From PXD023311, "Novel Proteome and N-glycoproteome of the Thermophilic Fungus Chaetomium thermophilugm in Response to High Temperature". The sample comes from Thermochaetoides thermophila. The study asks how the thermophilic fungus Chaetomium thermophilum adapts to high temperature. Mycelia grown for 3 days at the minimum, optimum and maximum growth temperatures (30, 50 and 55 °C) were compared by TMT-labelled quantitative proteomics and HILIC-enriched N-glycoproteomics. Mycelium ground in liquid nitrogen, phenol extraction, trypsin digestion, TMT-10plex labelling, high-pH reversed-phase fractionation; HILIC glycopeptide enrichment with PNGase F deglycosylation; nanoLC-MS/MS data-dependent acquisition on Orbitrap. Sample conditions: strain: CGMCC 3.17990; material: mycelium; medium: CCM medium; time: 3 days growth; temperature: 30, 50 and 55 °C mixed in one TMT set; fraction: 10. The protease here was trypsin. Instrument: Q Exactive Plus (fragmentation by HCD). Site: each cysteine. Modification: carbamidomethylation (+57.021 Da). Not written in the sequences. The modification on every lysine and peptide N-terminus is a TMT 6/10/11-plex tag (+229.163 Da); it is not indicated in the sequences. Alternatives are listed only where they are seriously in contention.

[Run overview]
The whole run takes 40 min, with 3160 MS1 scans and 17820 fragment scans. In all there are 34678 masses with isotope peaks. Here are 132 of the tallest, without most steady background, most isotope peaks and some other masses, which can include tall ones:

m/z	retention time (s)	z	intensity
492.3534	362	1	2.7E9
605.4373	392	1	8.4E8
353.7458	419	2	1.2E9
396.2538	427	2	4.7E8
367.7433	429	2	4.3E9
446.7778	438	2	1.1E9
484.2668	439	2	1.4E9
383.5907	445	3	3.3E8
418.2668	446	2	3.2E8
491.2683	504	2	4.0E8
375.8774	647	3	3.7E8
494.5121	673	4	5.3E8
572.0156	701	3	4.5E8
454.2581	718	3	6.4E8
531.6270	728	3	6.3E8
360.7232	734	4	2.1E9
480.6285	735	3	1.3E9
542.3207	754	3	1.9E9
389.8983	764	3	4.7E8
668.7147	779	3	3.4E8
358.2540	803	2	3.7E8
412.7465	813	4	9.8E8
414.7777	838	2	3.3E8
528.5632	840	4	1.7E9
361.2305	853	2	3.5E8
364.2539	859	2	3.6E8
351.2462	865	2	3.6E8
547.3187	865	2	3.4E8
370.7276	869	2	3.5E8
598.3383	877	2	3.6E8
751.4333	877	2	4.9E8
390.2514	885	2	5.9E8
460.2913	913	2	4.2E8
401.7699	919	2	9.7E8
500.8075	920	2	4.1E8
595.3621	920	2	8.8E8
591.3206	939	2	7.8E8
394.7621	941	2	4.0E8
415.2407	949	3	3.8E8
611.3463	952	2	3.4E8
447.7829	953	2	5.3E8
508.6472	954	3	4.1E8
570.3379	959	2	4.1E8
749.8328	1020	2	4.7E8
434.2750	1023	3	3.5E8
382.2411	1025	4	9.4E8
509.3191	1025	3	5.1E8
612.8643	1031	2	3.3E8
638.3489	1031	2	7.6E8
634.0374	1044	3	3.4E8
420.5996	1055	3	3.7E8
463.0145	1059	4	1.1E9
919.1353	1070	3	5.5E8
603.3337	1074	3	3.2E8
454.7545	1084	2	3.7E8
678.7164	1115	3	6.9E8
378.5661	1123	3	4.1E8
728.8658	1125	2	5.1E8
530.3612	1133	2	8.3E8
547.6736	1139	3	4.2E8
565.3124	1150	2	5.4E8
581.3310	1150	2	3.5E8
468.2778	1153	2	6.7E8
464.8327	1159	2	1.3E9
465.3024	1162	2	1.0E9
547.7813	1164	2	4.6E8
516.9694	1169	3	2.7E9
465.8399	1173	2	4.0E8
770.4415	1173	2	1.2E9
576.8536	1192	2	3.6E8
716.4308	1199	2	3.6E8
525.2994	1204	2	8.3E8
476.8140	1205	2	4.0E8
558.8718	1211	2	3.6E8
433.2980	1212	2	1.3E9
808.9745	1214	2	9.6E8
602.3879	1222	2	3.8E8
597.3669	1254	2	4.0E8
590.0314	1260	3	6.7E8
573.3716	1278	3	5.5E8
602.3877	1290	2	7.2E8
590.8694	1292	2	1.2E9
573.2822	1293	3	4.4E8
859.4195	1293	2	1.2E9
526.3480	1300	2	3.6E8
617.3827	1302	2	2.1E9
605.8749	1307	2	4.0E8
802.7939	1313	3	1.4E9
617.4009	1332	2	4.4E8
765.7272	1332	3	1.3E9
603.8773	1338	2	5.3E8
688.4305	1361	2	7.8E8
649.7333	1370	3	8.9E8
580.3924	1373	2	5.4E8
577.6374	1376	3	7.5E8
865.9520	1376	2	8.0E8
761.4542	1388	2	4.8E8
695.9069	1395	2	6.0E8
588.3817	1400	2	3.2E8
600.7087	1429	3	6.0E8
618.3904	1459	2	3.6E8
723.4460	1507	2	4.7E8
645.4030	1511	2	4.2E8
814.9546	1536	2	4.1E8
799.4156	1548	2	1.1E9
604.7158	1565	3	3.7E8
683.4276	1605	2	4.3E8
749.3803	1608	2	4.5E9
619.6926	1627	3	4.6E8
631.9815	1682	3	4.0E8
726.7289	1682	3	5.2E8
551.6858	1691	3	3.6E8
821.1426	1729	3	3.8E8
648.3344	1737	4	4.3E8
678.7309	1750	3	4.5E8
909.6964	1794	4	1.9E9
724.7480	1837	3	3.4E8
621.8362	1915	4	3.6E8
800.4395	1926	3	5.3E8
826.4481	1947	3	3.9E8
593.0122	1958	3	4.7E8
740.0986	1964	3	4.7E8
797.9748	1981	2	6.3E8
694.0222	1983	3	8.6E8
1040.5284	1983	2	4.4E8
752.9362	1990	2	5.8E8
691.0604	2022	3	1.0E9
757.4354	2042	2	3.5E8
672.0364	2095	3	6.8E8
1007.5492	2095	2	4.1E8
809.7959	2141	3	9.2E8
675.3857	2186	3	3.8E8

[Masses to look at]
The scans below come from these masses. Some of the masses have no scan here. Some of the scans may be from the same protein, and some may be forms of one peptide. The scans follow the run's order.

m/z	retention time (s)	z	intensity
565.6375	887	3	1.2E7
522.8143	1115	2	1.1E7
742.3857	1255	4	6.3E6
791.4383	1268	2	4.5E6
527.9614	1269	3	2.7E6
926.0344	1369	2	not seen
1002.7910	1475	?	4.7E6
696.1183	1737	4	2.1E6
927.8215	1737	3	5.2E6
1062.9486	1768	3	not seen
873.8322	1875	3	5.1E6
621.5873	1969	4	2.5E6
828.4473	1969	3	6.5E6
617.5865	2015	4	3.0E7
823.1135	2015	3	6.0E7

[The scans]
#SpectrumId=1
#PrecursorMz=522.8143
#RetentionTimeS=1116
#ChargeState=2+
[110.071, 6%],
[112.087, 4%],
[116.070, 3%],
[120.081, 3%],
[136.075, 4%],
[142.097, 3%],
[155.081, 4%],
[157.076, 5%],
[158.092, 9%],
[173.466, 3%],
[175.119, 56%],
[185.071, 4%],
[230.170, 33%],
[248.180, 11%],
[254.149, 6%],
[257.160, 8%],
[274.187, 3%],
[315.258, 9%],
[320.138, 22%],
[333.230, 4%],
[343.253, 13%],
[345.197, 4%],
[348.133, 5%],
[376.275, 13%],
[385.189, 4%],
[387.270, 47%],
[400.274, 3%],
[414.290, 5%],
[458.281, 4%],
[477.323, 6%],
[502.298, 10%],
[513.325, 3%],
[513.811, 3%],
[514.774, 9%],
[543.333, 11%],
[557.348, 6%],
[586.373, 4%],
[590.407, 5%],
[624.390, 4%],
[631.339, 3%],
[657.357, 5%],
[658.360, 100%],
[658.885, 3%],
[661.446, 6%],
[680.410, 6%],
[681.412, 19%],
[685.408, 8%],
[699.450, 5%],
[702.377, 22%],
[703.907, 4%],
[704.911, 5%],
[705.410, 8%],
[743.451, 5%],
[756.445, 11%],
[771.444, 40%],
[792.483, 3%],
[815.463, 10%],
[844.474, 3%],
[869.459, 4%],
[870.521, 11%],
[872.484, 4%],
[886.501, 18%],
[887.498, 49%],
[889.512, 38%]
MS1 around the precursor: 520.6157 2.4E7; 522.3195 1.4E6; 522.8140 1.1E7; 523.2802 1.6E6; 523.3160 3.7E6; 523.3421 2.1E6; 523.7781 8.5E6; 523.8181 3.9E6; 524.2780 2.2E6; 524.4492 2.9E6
Call: IAEDIVR
Confidence in the match: firm
Peak labels: 112.087 [immonium R-NH3], 158.092 [y1-NH3], 175.119 [y1], 230.170 [whole tag], 257.160 [y2-NH3], 274.187 [y2], 315.258 [a1], 343.253 [b1], 387.270 [y3], 414.290 [b2], 502.298 [y4], 513.811 [precursor-H2O²⁺], 543.333 [b3], 631.339 [y5], 658.360 [b4], 702.377 [y6], 743.451 [a5], 771.444 [b5]

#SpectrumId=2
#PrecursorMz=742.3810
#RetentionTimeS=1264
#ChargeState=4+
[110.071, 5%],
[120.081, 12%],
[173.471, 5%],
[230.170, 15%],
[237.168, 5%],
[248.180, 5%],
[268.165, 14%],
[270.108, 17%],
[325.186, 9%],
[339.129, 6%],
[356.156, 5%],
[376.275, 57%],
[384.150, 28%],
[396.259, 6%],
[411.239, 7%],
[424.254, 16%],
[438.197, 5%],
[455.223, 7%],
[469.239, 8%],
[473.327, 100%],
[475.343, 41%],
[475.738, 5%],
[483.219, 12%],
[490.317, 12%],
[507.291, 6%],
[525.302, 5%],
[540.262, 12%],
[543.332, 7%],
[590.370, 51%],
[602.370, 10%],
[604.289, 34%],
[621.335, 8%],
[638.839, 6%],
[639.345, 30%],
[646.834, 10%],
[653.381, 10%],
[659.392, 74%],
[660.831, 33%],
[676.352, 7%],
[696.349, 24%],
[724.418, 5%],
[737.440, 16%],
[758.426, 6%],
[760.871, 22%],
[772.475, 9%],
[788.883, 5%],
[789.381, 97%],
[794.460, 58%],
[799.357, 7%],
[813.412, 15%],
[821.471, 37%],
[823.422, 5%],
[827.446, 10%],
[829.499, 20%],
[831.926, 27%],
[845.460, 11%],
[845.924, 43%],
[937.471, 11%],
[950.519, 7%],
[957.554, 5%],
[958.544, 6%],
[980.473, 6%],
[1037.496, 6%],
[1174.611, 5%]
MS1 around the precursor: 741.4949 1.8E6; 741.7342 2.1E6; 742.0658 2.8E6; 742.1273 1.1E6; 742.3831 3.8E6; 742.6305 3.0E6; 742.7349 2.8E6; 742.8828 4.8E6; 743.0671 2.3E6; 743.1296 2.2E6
Call: SVEMHHEQLAEGLPGDNVGFN[+0.9840]VK
Confidence in the match: firm
Peak labels: 110.071 [immonium H], 120.081 [immonium F], 230.170 [whole tag], 268.165 [internal-GLP], 270.108 [internal-PGD], 325.186 [internal-GLPG], 376.275 [y1], 384.150 [internal-PGDN], 475.343 [y2], 475.738 [b6²⁺], 483.219 [internal-PGDNV], 540.262 [b7²⁺], 590.370 [y3], 604.289 [b8²⁺], 638.839 [y10²⁺], 660.831 [b9²⁺], 676.352 [b4], 696.349 [b10²⁺], 737.440 [y4], 760.871 [b11²⁺], 789.381 [b12²⁺], 794.460 [y5], 813.412 [b5], 845.924 [b13²⁺], 980.473 [b16²⁺], 1037.496 [b17²⁺]

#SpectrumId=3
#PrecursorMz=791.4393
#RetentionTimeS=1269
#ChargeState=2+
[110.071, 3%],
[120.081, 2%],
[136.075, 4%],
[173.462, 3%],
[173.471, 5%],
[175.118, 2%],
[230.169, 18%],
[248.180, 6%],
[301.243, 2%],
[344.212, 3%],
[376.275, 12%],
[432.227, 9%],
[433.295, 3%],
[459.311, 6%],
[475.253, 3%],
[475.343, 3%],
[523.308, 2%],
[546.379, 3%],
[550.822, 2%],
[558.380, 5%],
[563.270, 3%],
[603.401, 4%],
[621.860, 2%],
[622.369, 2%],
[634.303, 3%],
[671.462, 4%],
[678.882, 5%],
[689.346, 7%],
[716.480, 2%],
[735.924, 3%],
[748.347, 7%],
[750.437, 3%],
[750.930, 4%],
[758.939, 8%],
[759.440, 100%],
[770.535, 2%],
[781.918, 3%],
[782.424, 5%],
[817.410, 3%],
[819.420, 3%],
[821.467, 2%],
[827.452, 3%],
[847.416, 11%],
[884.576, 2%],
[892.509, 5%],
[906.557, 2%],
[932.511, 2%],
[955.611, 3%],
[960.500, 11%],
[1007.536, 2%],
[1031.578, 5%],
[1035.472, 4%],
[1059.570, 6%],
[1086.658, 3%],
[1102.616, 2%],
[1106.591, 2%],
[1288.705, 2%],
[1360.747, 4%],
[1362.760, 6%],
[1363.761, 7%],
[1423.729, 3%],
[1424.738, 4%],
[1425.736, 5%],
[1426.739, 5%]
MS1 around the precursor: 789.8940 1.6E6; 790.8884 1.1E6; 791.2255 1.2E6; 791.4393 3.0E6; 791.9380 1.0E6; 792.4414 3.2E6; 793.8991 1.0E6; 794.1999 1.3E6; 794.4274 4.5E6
Call: SDMANVIVM[+15.9949]K
Confidence in the match: firm
Peak labels: 230.169 [whole tag], 376.275 [y1], 432.227 [b2], 459.311 [y2-CH4SO], 523.308 [y2], 558.380 [y3-CH4SO], 563.270 [b3], 634.303 [b4], 671.462 [y4-CH4SO], 748.347 [b5], 759.440 [precursor-CH4SO²⁺], 770.535 [y5-CH4SO], 819.420 [a6], 847.416 [b6], 884.576 [y6-CH4SO], 932.511 [a7], 955.611 [y7-CH4SO], 960.500 [b7], 1031.578 [a8], 1059.570 [b8], 1086.658 [y8-CH4SO]

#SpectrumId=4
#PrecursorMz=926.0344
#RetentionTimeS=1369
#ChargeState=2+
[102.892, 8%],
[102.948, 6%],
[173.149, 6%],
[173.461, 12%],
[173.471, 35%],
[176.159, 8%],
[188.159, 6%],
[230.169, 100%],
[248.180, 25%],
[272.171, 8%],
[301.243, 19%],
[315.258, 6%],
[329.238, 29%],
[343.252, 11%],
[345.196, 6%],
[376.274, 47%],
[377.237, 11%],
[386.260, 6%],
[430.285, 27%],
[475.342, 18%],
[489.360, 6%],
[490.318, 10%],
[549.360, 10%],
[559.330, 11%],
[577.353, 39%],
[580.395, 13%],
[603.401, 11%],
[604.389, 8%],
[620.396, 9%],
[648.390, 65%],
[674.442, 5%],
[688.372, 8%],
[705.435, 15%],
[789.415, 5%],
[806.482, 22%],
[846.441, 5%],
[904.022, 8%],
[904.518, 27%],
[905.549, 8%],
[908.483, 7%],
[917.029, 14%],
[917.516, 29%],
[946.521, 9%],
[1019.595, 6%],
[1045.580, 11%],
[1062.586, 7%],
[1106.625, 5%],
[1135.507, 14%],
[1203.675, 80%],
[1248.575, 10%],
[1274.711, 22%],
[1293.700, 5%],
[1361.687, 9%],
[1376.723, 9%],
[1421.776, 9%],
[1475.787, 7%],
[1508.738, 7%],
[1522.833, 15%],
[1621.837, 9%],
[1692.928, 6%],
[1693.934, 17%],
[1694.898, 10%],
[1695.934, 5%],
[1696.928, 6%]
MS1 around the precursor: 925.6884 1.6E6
Call: VTFAPSNVTTEVK
Confidence in the match: firm
Peak labels: 230.169 [whole tag], 301.243 [a1], 329.238 [b1], 376.274 [y1], 430.285 [b2], 475.342 [y2], 549.360 [a3], 577.353 [b3], 604.389 [y3], 620.396 [a4], 648.390 [b4], 705.435 [y4], 806.482 [y5], 905.549 [y6], 917.029 [precursor-H2O²⁺], 917.516 [precursor-NH3²⁺], 946.521 [b7], 1019.595 [y7], 1045.580 [b8], 1106.625 [y8], 1203.675 [y9], 1274.711 [y10], 1376.723 [b11], 1421.776 [y11], 1475.787 [b12], 1522.833 [y12]

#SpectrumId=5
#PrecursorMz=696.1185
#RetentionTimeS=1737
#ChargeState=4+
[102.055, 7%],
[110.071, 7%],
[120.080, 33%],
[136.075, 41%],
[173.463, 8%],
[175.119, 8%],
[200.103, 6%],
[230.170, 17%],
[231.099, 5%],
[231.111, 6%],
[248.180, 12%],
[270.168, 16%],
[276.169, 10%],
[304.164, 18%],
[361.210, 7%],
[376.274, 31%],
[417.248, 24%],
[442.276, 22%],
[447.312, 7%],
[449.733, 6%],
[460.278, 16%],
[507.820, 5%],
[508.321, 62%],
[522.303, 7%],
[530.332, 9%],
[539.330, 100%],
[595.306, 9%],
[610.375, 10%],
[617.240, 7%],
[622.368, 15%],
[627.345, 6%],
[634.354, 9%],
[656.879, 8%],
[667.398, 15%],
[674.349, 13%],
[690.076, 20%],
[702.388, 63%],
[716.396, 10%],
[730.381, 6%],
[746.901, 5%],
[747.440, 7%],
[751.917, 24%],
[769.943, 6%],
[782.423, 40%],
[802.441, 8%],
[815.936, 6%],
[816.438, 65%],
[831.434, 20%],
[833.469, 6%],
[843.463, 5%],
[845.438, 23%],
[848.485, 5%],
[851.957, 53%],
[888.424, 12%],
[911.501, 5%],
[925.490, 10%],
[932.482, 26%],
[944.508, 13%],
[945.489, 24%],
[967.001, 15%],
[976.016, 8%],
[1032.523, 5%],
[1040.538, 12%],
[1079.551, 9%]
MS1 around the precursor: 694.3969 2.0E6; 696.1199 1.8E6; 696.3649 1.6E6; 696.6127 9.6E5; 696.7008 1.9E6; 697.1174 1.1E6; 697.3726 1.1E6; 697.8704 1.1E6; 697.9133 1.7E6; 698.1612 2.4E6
Call: MVPTKPMCVEAFTEYPPLGR
Confidence in the match: firm
Peak labels: 102.055 [immonium E], 120.080 [immonium F], 136.075 [immonium Y], 175.119 [y1], 230.170 [whole tag], 231.099 [internal-TE], 270.168 [y5²⁺], 361.210 [b1], 442.276 [y4], 460.278 [b2], 508.321 [b5²⁺], 522.303 [y5-NH3], 539.330 [y5], 617.240 [internal-PMCVE], 622.368 [b7²⁺], 702.388 [y6], 751.917 [b9²⁺], 816.438 [b10²⁺], 831.434 [y7], 851.957 [b11²⁺], 925.490 [b12²⁺], 932.482 [y8], 967.001 [b13-H2O²⁺], 976.016 [b13²⁺], 1040.538 [b14²⁺], 1079.551 [y9]

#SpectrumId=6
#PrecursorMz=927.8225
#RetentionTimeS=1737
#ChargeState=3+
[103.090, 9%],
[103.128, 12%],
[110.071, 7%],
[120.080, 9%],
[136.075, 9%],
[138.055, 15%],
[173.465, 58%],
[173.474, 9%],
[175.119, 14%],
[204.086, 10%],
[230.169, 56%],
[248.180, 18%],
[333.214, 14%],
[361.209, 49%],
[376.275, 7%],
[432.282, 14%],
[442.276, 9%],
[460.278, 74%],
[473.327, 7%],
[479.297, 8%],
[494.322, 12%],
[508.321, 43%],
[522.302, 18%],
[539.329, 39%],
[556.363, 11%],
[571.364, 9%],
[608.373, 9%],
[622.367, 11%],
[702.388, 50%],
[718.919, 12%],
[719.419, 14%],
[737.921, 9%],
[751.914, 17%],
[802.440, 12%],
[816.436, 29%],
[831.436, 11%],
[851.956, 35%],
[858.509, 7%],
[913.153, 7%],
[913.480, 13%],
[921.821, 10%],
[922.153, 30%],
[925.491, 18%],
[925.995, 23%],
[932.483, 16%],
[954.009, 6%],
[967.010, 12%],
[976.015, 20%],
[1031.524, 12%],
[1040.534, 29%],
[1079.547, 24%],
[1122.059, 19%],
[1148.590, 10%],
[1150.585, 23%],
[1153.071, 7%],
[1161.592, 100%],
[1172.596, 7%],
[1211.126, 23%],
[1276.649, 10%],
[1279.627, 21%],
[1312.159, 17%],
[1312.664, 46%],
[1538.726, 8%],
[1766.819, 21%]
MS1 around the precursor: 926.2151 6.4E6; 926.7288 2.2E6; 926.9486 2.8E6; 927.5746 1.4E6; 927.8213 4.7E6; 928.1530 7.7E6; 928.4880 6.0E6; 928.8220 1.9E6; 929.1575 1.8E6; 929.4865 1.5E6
Same neutral mass as scan 5, at another charge and at about the same time. Recurring here: scan 5's b14²⁺, y1, y4, y5, y6, y7, y8 and y9.
Call: MVPTKPMCVEAFTEYPPLGR
Confidence in the match: firm
Peak labels: 120.080 [immonium F], 136.075 [immonium Y], 175.119 [y1], 230.169 [whole tag], 333.214 [a1], 361.209 [b1], 432.282 [a2], 442.276 [y4], 460.278 [b2], 508.321 [b5²⁺], 522.302 [y5-NH3], 539.329 [y5], 556.363 [internal-PTK], 622.367 [b7²⁺], 702.388 [y6], 751.914 [b9²⁺], 816.436 [b10²⁺], 831.436 [y7], 851.956 [b11²⁺], 921.821 [precursor-H2O³⁺], 922.153 [precursor-NH3³⁺], 925.491 [b12²⁺], 925.995 [b12²⁺ isotope], 932.483 [y8], 967.010 [b13-H2O²⁺], 976.015 [b13²⁺], 1031.524 [b14-H2O²⁺], 1040.534 [b14²⁺], 1079.547 [y9], 1122.059 [b15²⁺], 1150.585 [y10], 1153.071 [y18-NH3²⁺], 1161.592 [y18²⁺], 1211.126 [y19²⁺], 1279.627 [y11], 1538.726 [y13], 1766.819 [y15]

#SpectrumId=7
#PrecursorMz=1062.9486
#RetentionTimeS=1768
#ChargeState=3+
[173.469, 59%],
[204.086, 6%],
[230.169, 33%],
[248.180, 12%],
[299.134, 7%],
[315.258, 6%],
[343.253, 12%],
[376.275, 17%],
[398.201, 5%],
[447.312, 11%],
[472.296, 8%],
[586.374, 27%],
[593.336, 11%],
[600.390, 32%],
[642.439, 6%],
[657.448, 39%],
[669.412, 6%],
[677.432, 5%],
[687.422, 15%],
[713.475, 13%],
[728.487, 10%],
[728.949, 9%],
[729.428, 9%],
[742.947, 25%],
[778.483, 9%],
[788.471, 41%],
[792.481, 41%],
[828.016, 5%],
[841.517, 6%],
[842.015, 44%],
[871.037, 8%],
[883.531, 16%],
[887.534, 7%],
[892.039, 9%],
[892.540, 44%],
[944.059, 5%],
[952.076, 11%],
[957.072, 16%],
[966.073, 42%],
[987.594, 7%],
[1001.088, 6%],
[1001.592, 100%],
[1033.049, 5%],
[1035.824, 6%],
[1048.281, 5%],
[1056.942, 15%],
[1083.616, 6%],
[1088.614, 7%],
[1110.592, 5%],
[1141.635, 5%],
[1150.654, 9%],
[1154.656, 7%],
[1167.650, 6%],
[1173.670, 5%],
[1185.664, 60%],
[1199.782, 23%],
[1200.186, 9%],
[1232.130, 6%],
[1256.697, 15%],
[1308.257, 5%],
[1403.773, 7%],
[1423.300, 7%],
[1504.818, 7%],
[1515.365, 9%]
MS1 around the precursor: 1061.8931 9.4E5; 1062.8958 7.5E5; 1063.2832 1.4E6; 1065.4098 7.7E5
Call: IETGVLKPGMVVTFAPSNVTTE[-18.0106]VK
Confidence in the match: good
Peak labels: 230.169 [whole tag], 299.134 [internal-PSN], 315.258 [a1], 343.253 [b1], 376.275 [y1], 398.201 [internal-PSNV], 472.296 [b2], 586.374 [y3], 593.336 [y9²⁺], 600.390 [b7²⁺], 669.412 [y4-H2O], 677.432 [b9²⁺], 687.422 [y4], 729.428 [b5], 742.947 [b10²⁺], 788.471 [y5], 792.481 [b11²⁺], 842.015 [b12²⁺], 883.531 [b13-H2O²⁺], 887.534 [y6], 892.540 [b13²⁺], 957.072 [b14-H2O²⁺], 966.073 [b14²⁺], 1056.942 [precursor-H2O³⁺], 1088.614 [y8], 1150.654 [b18²⁺], 1167.650 [y9-H2O], 1185.664 [y9], 1199.782 [b7], 1200.186 [b19²⁺], 1256.697 [y10], 1403.773 [y11], 1504.818 [y12]

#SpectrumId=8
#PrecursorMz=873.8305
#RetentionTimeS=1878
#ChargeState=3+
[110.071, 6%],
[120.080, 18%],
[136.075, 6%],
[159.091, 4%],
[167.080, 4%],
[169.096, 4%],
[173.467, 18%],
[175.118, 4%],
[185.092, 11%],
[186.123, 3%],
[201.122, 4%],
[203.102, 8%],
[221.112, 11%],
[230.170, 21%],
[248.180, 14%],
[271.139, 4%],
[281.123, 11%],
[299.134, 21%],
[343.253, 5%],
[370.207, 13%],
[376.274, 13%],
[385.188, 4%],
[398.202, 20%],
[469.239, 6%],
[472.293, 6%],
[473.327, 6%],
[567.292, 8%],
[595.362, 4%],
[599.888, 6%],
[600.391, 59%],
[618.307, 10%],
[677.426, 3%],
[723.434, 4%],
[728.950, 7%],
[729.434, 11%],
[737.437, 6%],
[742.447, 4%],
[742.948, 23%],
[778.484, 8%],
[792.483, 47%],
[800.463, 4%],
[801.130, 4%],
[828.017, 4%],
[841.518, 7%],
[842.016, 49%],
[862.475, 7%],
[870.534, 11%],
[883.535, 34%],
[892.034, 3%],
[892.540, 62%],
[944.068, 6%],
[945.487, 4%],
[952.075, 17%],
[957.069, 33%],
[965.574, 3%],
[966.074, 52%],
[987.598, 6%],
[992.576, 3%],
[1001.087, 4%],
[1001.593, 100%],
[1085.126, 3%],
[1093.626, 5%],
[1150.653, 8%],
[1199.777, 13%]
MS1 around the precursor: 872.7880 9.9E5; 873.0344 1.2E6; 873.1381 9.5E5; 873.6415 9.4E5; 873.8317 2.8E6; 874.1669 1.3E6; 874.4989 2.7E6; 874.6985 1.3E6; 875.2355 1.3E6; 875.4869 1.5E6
Against scan 7, the neutral mass is about 567.35 Da lighter. Recurring here: scan 7's b7²⁺, b9²⁺, b10²⁺, b11²⁺, b12²⁺, b13²⁺, b14²⁺ and b18²⁺. Moved by the same mass: that scan's y5 to 221.112 (y2 here), y9 to 618.307 (y6 here).
Call: IETGVLKPGMVVTFAPSNVTT
Confidence in the match: firm
Peak labels: 120.080 [immonium F], 167.080 [internal-PS-H2O], 169.096 [internal-AP], 185.092 [internal-PS], 201.122 [internal-VT], 203.102 [y2-H2O], 221.112 [y2], 230.170 [whole tag], 281.123 [internal-PSN-H2O], 299.134 [internal-PSN], 343.253 [b1], 385.188 [internal-PGMV], 398.202 [internal-PSNV], 472.293 [b2], 600.391 [b7²⁺], 618.307 [y6], 677.426 [b9²⁺], 729.434 [b5], 742.948 [b10²⁺], 792.483 [b11²⁺], 842.016 [b12²⁺], 883.535 [b13-H2O²⁺], 892.540 [b13²⁺], 957.069 [b14-H2O²⁺], 966.074 [b14²⁺], 1001.593 [b15²⁺], 1085.126 [b17-NH3²⁺], 1093.626 [b17²⁺], 1150.653 [b18²⁺], 1199.777 [b7]

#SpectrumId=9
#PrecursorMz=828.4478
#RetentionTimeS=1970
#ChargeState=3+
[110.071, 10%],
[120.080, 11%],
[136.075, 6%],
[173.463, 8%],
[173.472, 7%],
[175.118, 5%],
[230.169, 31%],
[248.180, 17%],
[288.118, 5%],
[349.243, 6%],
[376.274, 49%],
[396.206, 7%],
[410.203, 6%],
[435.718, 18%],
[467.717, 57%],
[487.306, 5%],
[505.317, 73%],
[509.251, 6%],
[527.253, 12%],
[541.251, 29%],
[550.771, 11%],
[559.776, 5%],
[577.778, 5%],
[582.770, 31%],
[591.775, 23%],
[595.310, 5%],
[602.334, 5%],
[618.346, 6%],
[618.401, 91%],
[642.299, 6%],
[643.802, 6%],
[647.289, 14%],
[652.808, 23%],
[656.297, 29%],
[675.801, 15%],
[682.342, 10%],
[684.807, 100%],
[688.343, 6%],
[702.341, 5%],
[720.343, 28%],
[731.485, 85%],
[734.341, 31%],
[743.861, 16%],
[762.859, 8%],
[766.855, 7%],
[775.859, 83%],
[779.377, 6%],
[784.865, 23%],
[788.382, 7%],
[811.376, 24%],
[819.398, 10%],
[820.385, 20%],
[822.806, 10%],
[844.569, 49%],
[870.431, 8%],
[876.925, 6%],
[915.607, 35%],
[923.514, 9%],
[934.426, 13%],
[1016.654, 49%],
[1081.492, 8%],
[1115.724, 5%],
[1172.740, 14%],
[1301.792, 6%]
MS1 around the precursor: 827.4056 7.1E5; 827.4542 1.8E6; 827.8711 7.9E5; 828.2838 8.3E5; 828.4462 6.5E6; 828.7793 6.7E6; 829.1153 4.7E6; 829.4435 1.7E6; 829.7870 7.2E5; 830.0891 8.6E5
Call: FM[+15.9949]ASHDFTEGVTALLIEK
Confidence in the match: firm
Peak labels: 110.071 [immonium H], 120.080 [immonium F], 230.169 [whole tag], 288.118 [internal-TEG], 349.243 [a1], 376.274 [y1], 410.203 [b5²⁺], 467.717 [b6²⁺], 487.306 [y2-H2O], 505.317 [y2], 541.251 [b7²⁺], 582.770 [b8-H2O²⁺], 591.775 [b8²⁺], 595.310 [b3], 618.346 [b4-CH4SO], 618.401 [y3], 647.289 [b9-H2O²⁺], 656.297 [b9²⁺], 675.801 [b10-H2O²⁺], 682.342 [b4], 684.807 [b10²⁺], 731.485 [y4], 734.341 [b11²⁺], 775.859 [b12-H2O²⁺], 784.865 [b12²⁺], 811.376 [b13-H2O²⁺], 819.398 [b5], 820.385 [b13²⁺], 844.569 [y5], 870.431 [b6-CH4SO], 876.925 [b14²⁺], 915.607 [y6], 934.426 [b6], 1016.654 [y7], 1081.492 [b7], 1115.724 [y8], 1172.740 [y9], 1301.792 [y10]

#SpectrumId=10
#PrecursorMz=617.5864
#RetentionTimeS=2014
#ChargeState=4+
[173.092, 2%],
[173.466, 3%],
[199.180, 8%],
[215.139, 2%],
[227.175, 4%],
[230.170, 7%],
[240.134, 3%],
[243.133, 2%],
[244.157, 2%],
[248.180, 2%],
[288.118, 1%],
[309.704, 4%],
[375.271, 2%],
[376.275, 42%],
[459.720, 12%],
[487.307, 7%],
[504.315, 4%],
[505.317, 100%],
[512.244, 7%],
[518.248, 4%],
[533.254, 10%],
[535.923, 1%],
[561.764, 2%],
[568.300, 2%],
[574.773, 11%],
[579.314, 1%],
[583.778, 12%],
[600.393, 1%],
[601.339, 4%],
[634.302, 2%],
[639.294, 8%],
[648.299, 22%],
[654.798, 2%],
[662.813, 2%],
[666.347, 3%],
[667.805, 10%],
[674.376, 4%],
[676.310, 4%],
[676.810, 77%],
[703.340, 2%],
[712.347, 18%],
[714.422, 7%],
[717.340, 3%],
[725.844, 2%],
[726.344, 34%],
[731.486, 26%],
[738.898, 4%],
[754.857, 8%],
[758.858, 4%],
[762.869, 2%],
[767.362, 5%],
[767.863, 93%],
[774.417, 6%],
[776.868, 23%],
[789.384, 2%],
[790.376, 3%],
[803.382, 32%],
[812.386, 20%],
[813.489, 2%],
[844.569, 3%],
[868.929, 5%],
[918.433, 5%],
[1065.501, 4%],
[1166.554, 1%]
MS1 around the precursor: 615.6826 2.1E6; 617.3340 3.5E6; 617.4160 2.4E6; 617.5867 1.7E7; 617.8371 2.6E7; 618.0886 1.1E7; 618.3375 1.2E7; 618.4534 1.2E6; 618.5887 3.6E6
Relative to scan 9, the neutral mass is about 16.01 Da lighter. Shared peaks include that scan's y1, y2, y4 and y5. Shifted by that mass, divided by the ion's charge: that scan's b3 to 579.314, b4 to 666.347, b6 to 918.433, b6²⁺ to 459.720, b7 to 1065.501.
Call: FMASHDFTEGVTALLIEK
Confidence in the match: firm
Peak labels: 173.092 [internal-TA], 199.180 [internal-LL-CO], 215.139 [internal-IE-CO], 227.175 [internal-LL], 230.170 [whole tag], 243.133 [internal-IE], 244.157 [y2-H2O²⁺], 288.118 [internal-TEG], 309.704 [y3²⁺], 376.275 [y1], 459.720 [b6²⁺], 487.307 [y2-H2O], 505.317 [y2], 533.254 [b7²⁺], 574.773 [b8-H2O²⁺], 579.314 [b3], 583.778 [b8²⁺], 600.393 [y3-H2O], 601.339 [y14³⁺], 639.294 [b9-H2O²⁺], 648.299 [b9²⁺], 666.347 [b4], 667.805 [b10-H2O²⁺], 676.810 [b10²⁺], 717.340 [b11-H2O²⁺], 726.344 [b11²⁺], 731.486 [y4], 767.863 [b12-H2O²⁺], 776.868 [b12²⁺], 803.382 [b13-H2O²⁺], 812.386 [b13²⁺], 844.569 [y5], 868.929 [b14²⁺], 918.433 [b6], 1065.501 [b7], 1166.554 [b8]

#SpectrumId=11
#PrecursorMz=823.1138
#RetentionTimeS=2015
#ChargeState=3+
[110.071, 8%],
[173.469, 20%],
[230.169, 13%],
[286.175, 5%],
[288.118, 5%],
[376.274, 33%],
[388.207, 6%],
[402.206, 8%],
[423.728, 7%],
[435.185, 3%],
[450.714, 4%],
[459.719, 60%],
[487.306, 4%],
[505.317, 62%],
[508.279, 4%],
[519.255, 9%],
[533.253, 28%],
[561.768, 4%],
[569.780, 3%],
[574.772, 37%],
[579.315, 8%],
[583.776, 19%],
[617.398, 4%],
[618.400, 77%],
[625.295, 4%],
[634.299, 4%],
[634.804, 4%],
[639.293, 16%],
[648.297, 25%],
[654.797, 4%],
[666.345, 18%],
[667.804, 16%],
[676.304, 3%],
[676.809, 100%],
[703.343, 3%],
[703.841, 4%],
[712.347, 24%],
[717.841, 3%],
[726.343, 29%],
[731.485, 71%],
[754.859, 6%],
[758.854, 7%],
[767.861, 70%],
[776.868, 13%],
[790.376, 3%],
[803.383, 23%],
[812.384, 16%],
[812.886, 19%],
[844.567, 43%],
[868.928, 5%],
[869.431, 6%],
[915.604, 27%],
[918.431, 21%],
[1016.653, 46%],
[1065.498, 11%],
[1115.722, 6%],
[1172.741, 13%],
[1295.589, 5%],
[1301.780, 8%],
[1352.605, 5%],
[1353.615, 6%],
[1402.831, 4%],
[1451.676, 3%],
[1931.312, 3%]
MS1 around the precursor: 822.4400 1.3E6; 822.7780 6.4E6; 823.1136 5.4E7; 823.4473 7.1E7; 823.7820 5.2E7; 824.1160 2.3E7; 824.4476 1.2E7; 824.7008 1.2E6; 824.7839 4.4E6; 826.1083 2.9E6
The same neutral mass as scan 10, in a different charge state and at about the same time. Shared peaks include scan 10's b11²⁺, b12²⁺, b13²⁺, b14²⁺, y1, y2, y4 and y5.
Call: FMASHDFTEGVTALLIEK
Confidence in the match: firm
Peak labels: 110.071 [immonium H], 230.169 [whole tag], 286.175 [internal-TAL], 288.118 [internal-TEG], 376.274 [y1], 402.206 [b5²⁺], 435.185 [internal-FTEG], 450.714 [b6-H2O²⁺], 459.719 [b6²⁺], 487.306 [y2-H2O], 505.317 [y2], 508.279 [b2], 533.253 [b7²⁺], 574.772 [b8-H2O²⁺], 579.315 [b3], 583.776 [b8²⁺], 618.400 [y3], 639.293 [b9-H2O²⁺], 648.297 [b9²⁺], 666.345 [b4], 667.804 [b10-H2O²⁺], 676.809 [b10²⁺], 726.343 [b11²⁺], 731.485 [y4], 767.861 [b12-H2O²⁺], 776.868 [b12²⁺], 803.383 [b13-H2O²⁺], 812.384 [b13²⁺], 812.886 [b13²⁺ isotope], 844.567 [y5], 868.928 [b14²⁺], 869.431 [b14²⁺ isotope], 915.604 [y6], 918.431 [b6], 1016.653 [y7], 1065.498 [b7], 1115.722 [y8], 1172.741 [y9], 1295.589 [b9], 1301.780 [y10], 1352.605 [b10], 1353.615 [b10 isotope], 1402.831 [y11], 1451.676 [b11]

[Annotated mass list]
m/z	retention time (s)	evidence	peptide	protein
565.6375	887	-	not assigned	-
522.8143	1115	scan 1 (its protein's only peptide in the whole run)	IAEDIVR	Aspartokinase (G0SGW2) (rests on one peptide)
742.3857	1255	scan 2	SVEMHHEQLAEGLPGDNVGFN[+0.9840]VK	Elongation factor 1-alpha (G0S136)
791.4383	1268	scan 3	SDMANVIVM[+15.9949]K	3-hydroxyisobutyryl-CoA hydrolase (G0SFA5)
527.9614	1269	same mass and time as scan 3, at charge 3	SDMANVIVM[+15.9949]K	3-hydroxyisobutyryl-CoA hydrolase (G0SFA5)
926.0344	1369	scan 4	VTFAPSNVTTEVK	Elongation factor 1-alpha (G0S136)
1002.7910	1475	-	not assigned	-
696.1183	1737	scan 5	MVPTKPMCVEAFTEYPPLGR	Elongation factor 1-alpha (G0S136)
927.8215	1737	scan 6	MVPTKPMCVEAFTEYPPLGR	Elongation factor 1-alpha (G0S136)
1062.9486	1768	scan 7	IETGVLKPGMVVTFAPSNVTTE[-18.0106]VK	Elongation factor 1-alpha (G0S136)
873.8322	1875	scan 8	IETGVLKPGMVVTFAPSNVTT	Elongation factor 1-alpha (G0S136)
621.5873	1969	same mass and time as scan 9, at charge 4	FM[+15.9949]ASHDFTEGVTALLIEK	3-hydroxyisobutyryl-CoA hydrolase (G0SFA5)
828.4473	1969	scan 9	FM[+15.9949]ASHDFTEGVTALLIEK	3-hydroxyisobutyryl-CoA hydrolase (G0SFA5)
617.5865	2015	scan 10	FMASHDFTEGVTALLIEK	3-hydroxyisobutyryl-CoA hydrolase (G0SFA5)
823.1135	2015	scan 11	FMASHDFTEGVTALLIEK	3-hydroxyisobutyryl-CoA hydrolase (G0SFA5)

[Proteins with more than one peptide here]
- Scans 2, 4, 5, 6, 7 and 8: 5 peptides of Elongation factor 1-alpha (CTHT_0012210, G0S136, Chaetomium thermophilum). These scans cover residues 266-312 and 403-422 of its 460 residues.
- Scans 3, 9, 10 and 11: 2 peptides of 3-hydroxyisobutyryl-CoA hydrolase (CTHT_0061360, G0SFA5, Chaetomium thermophilum). These scans cover residues 117-126 and 387-404 of its 515 residues.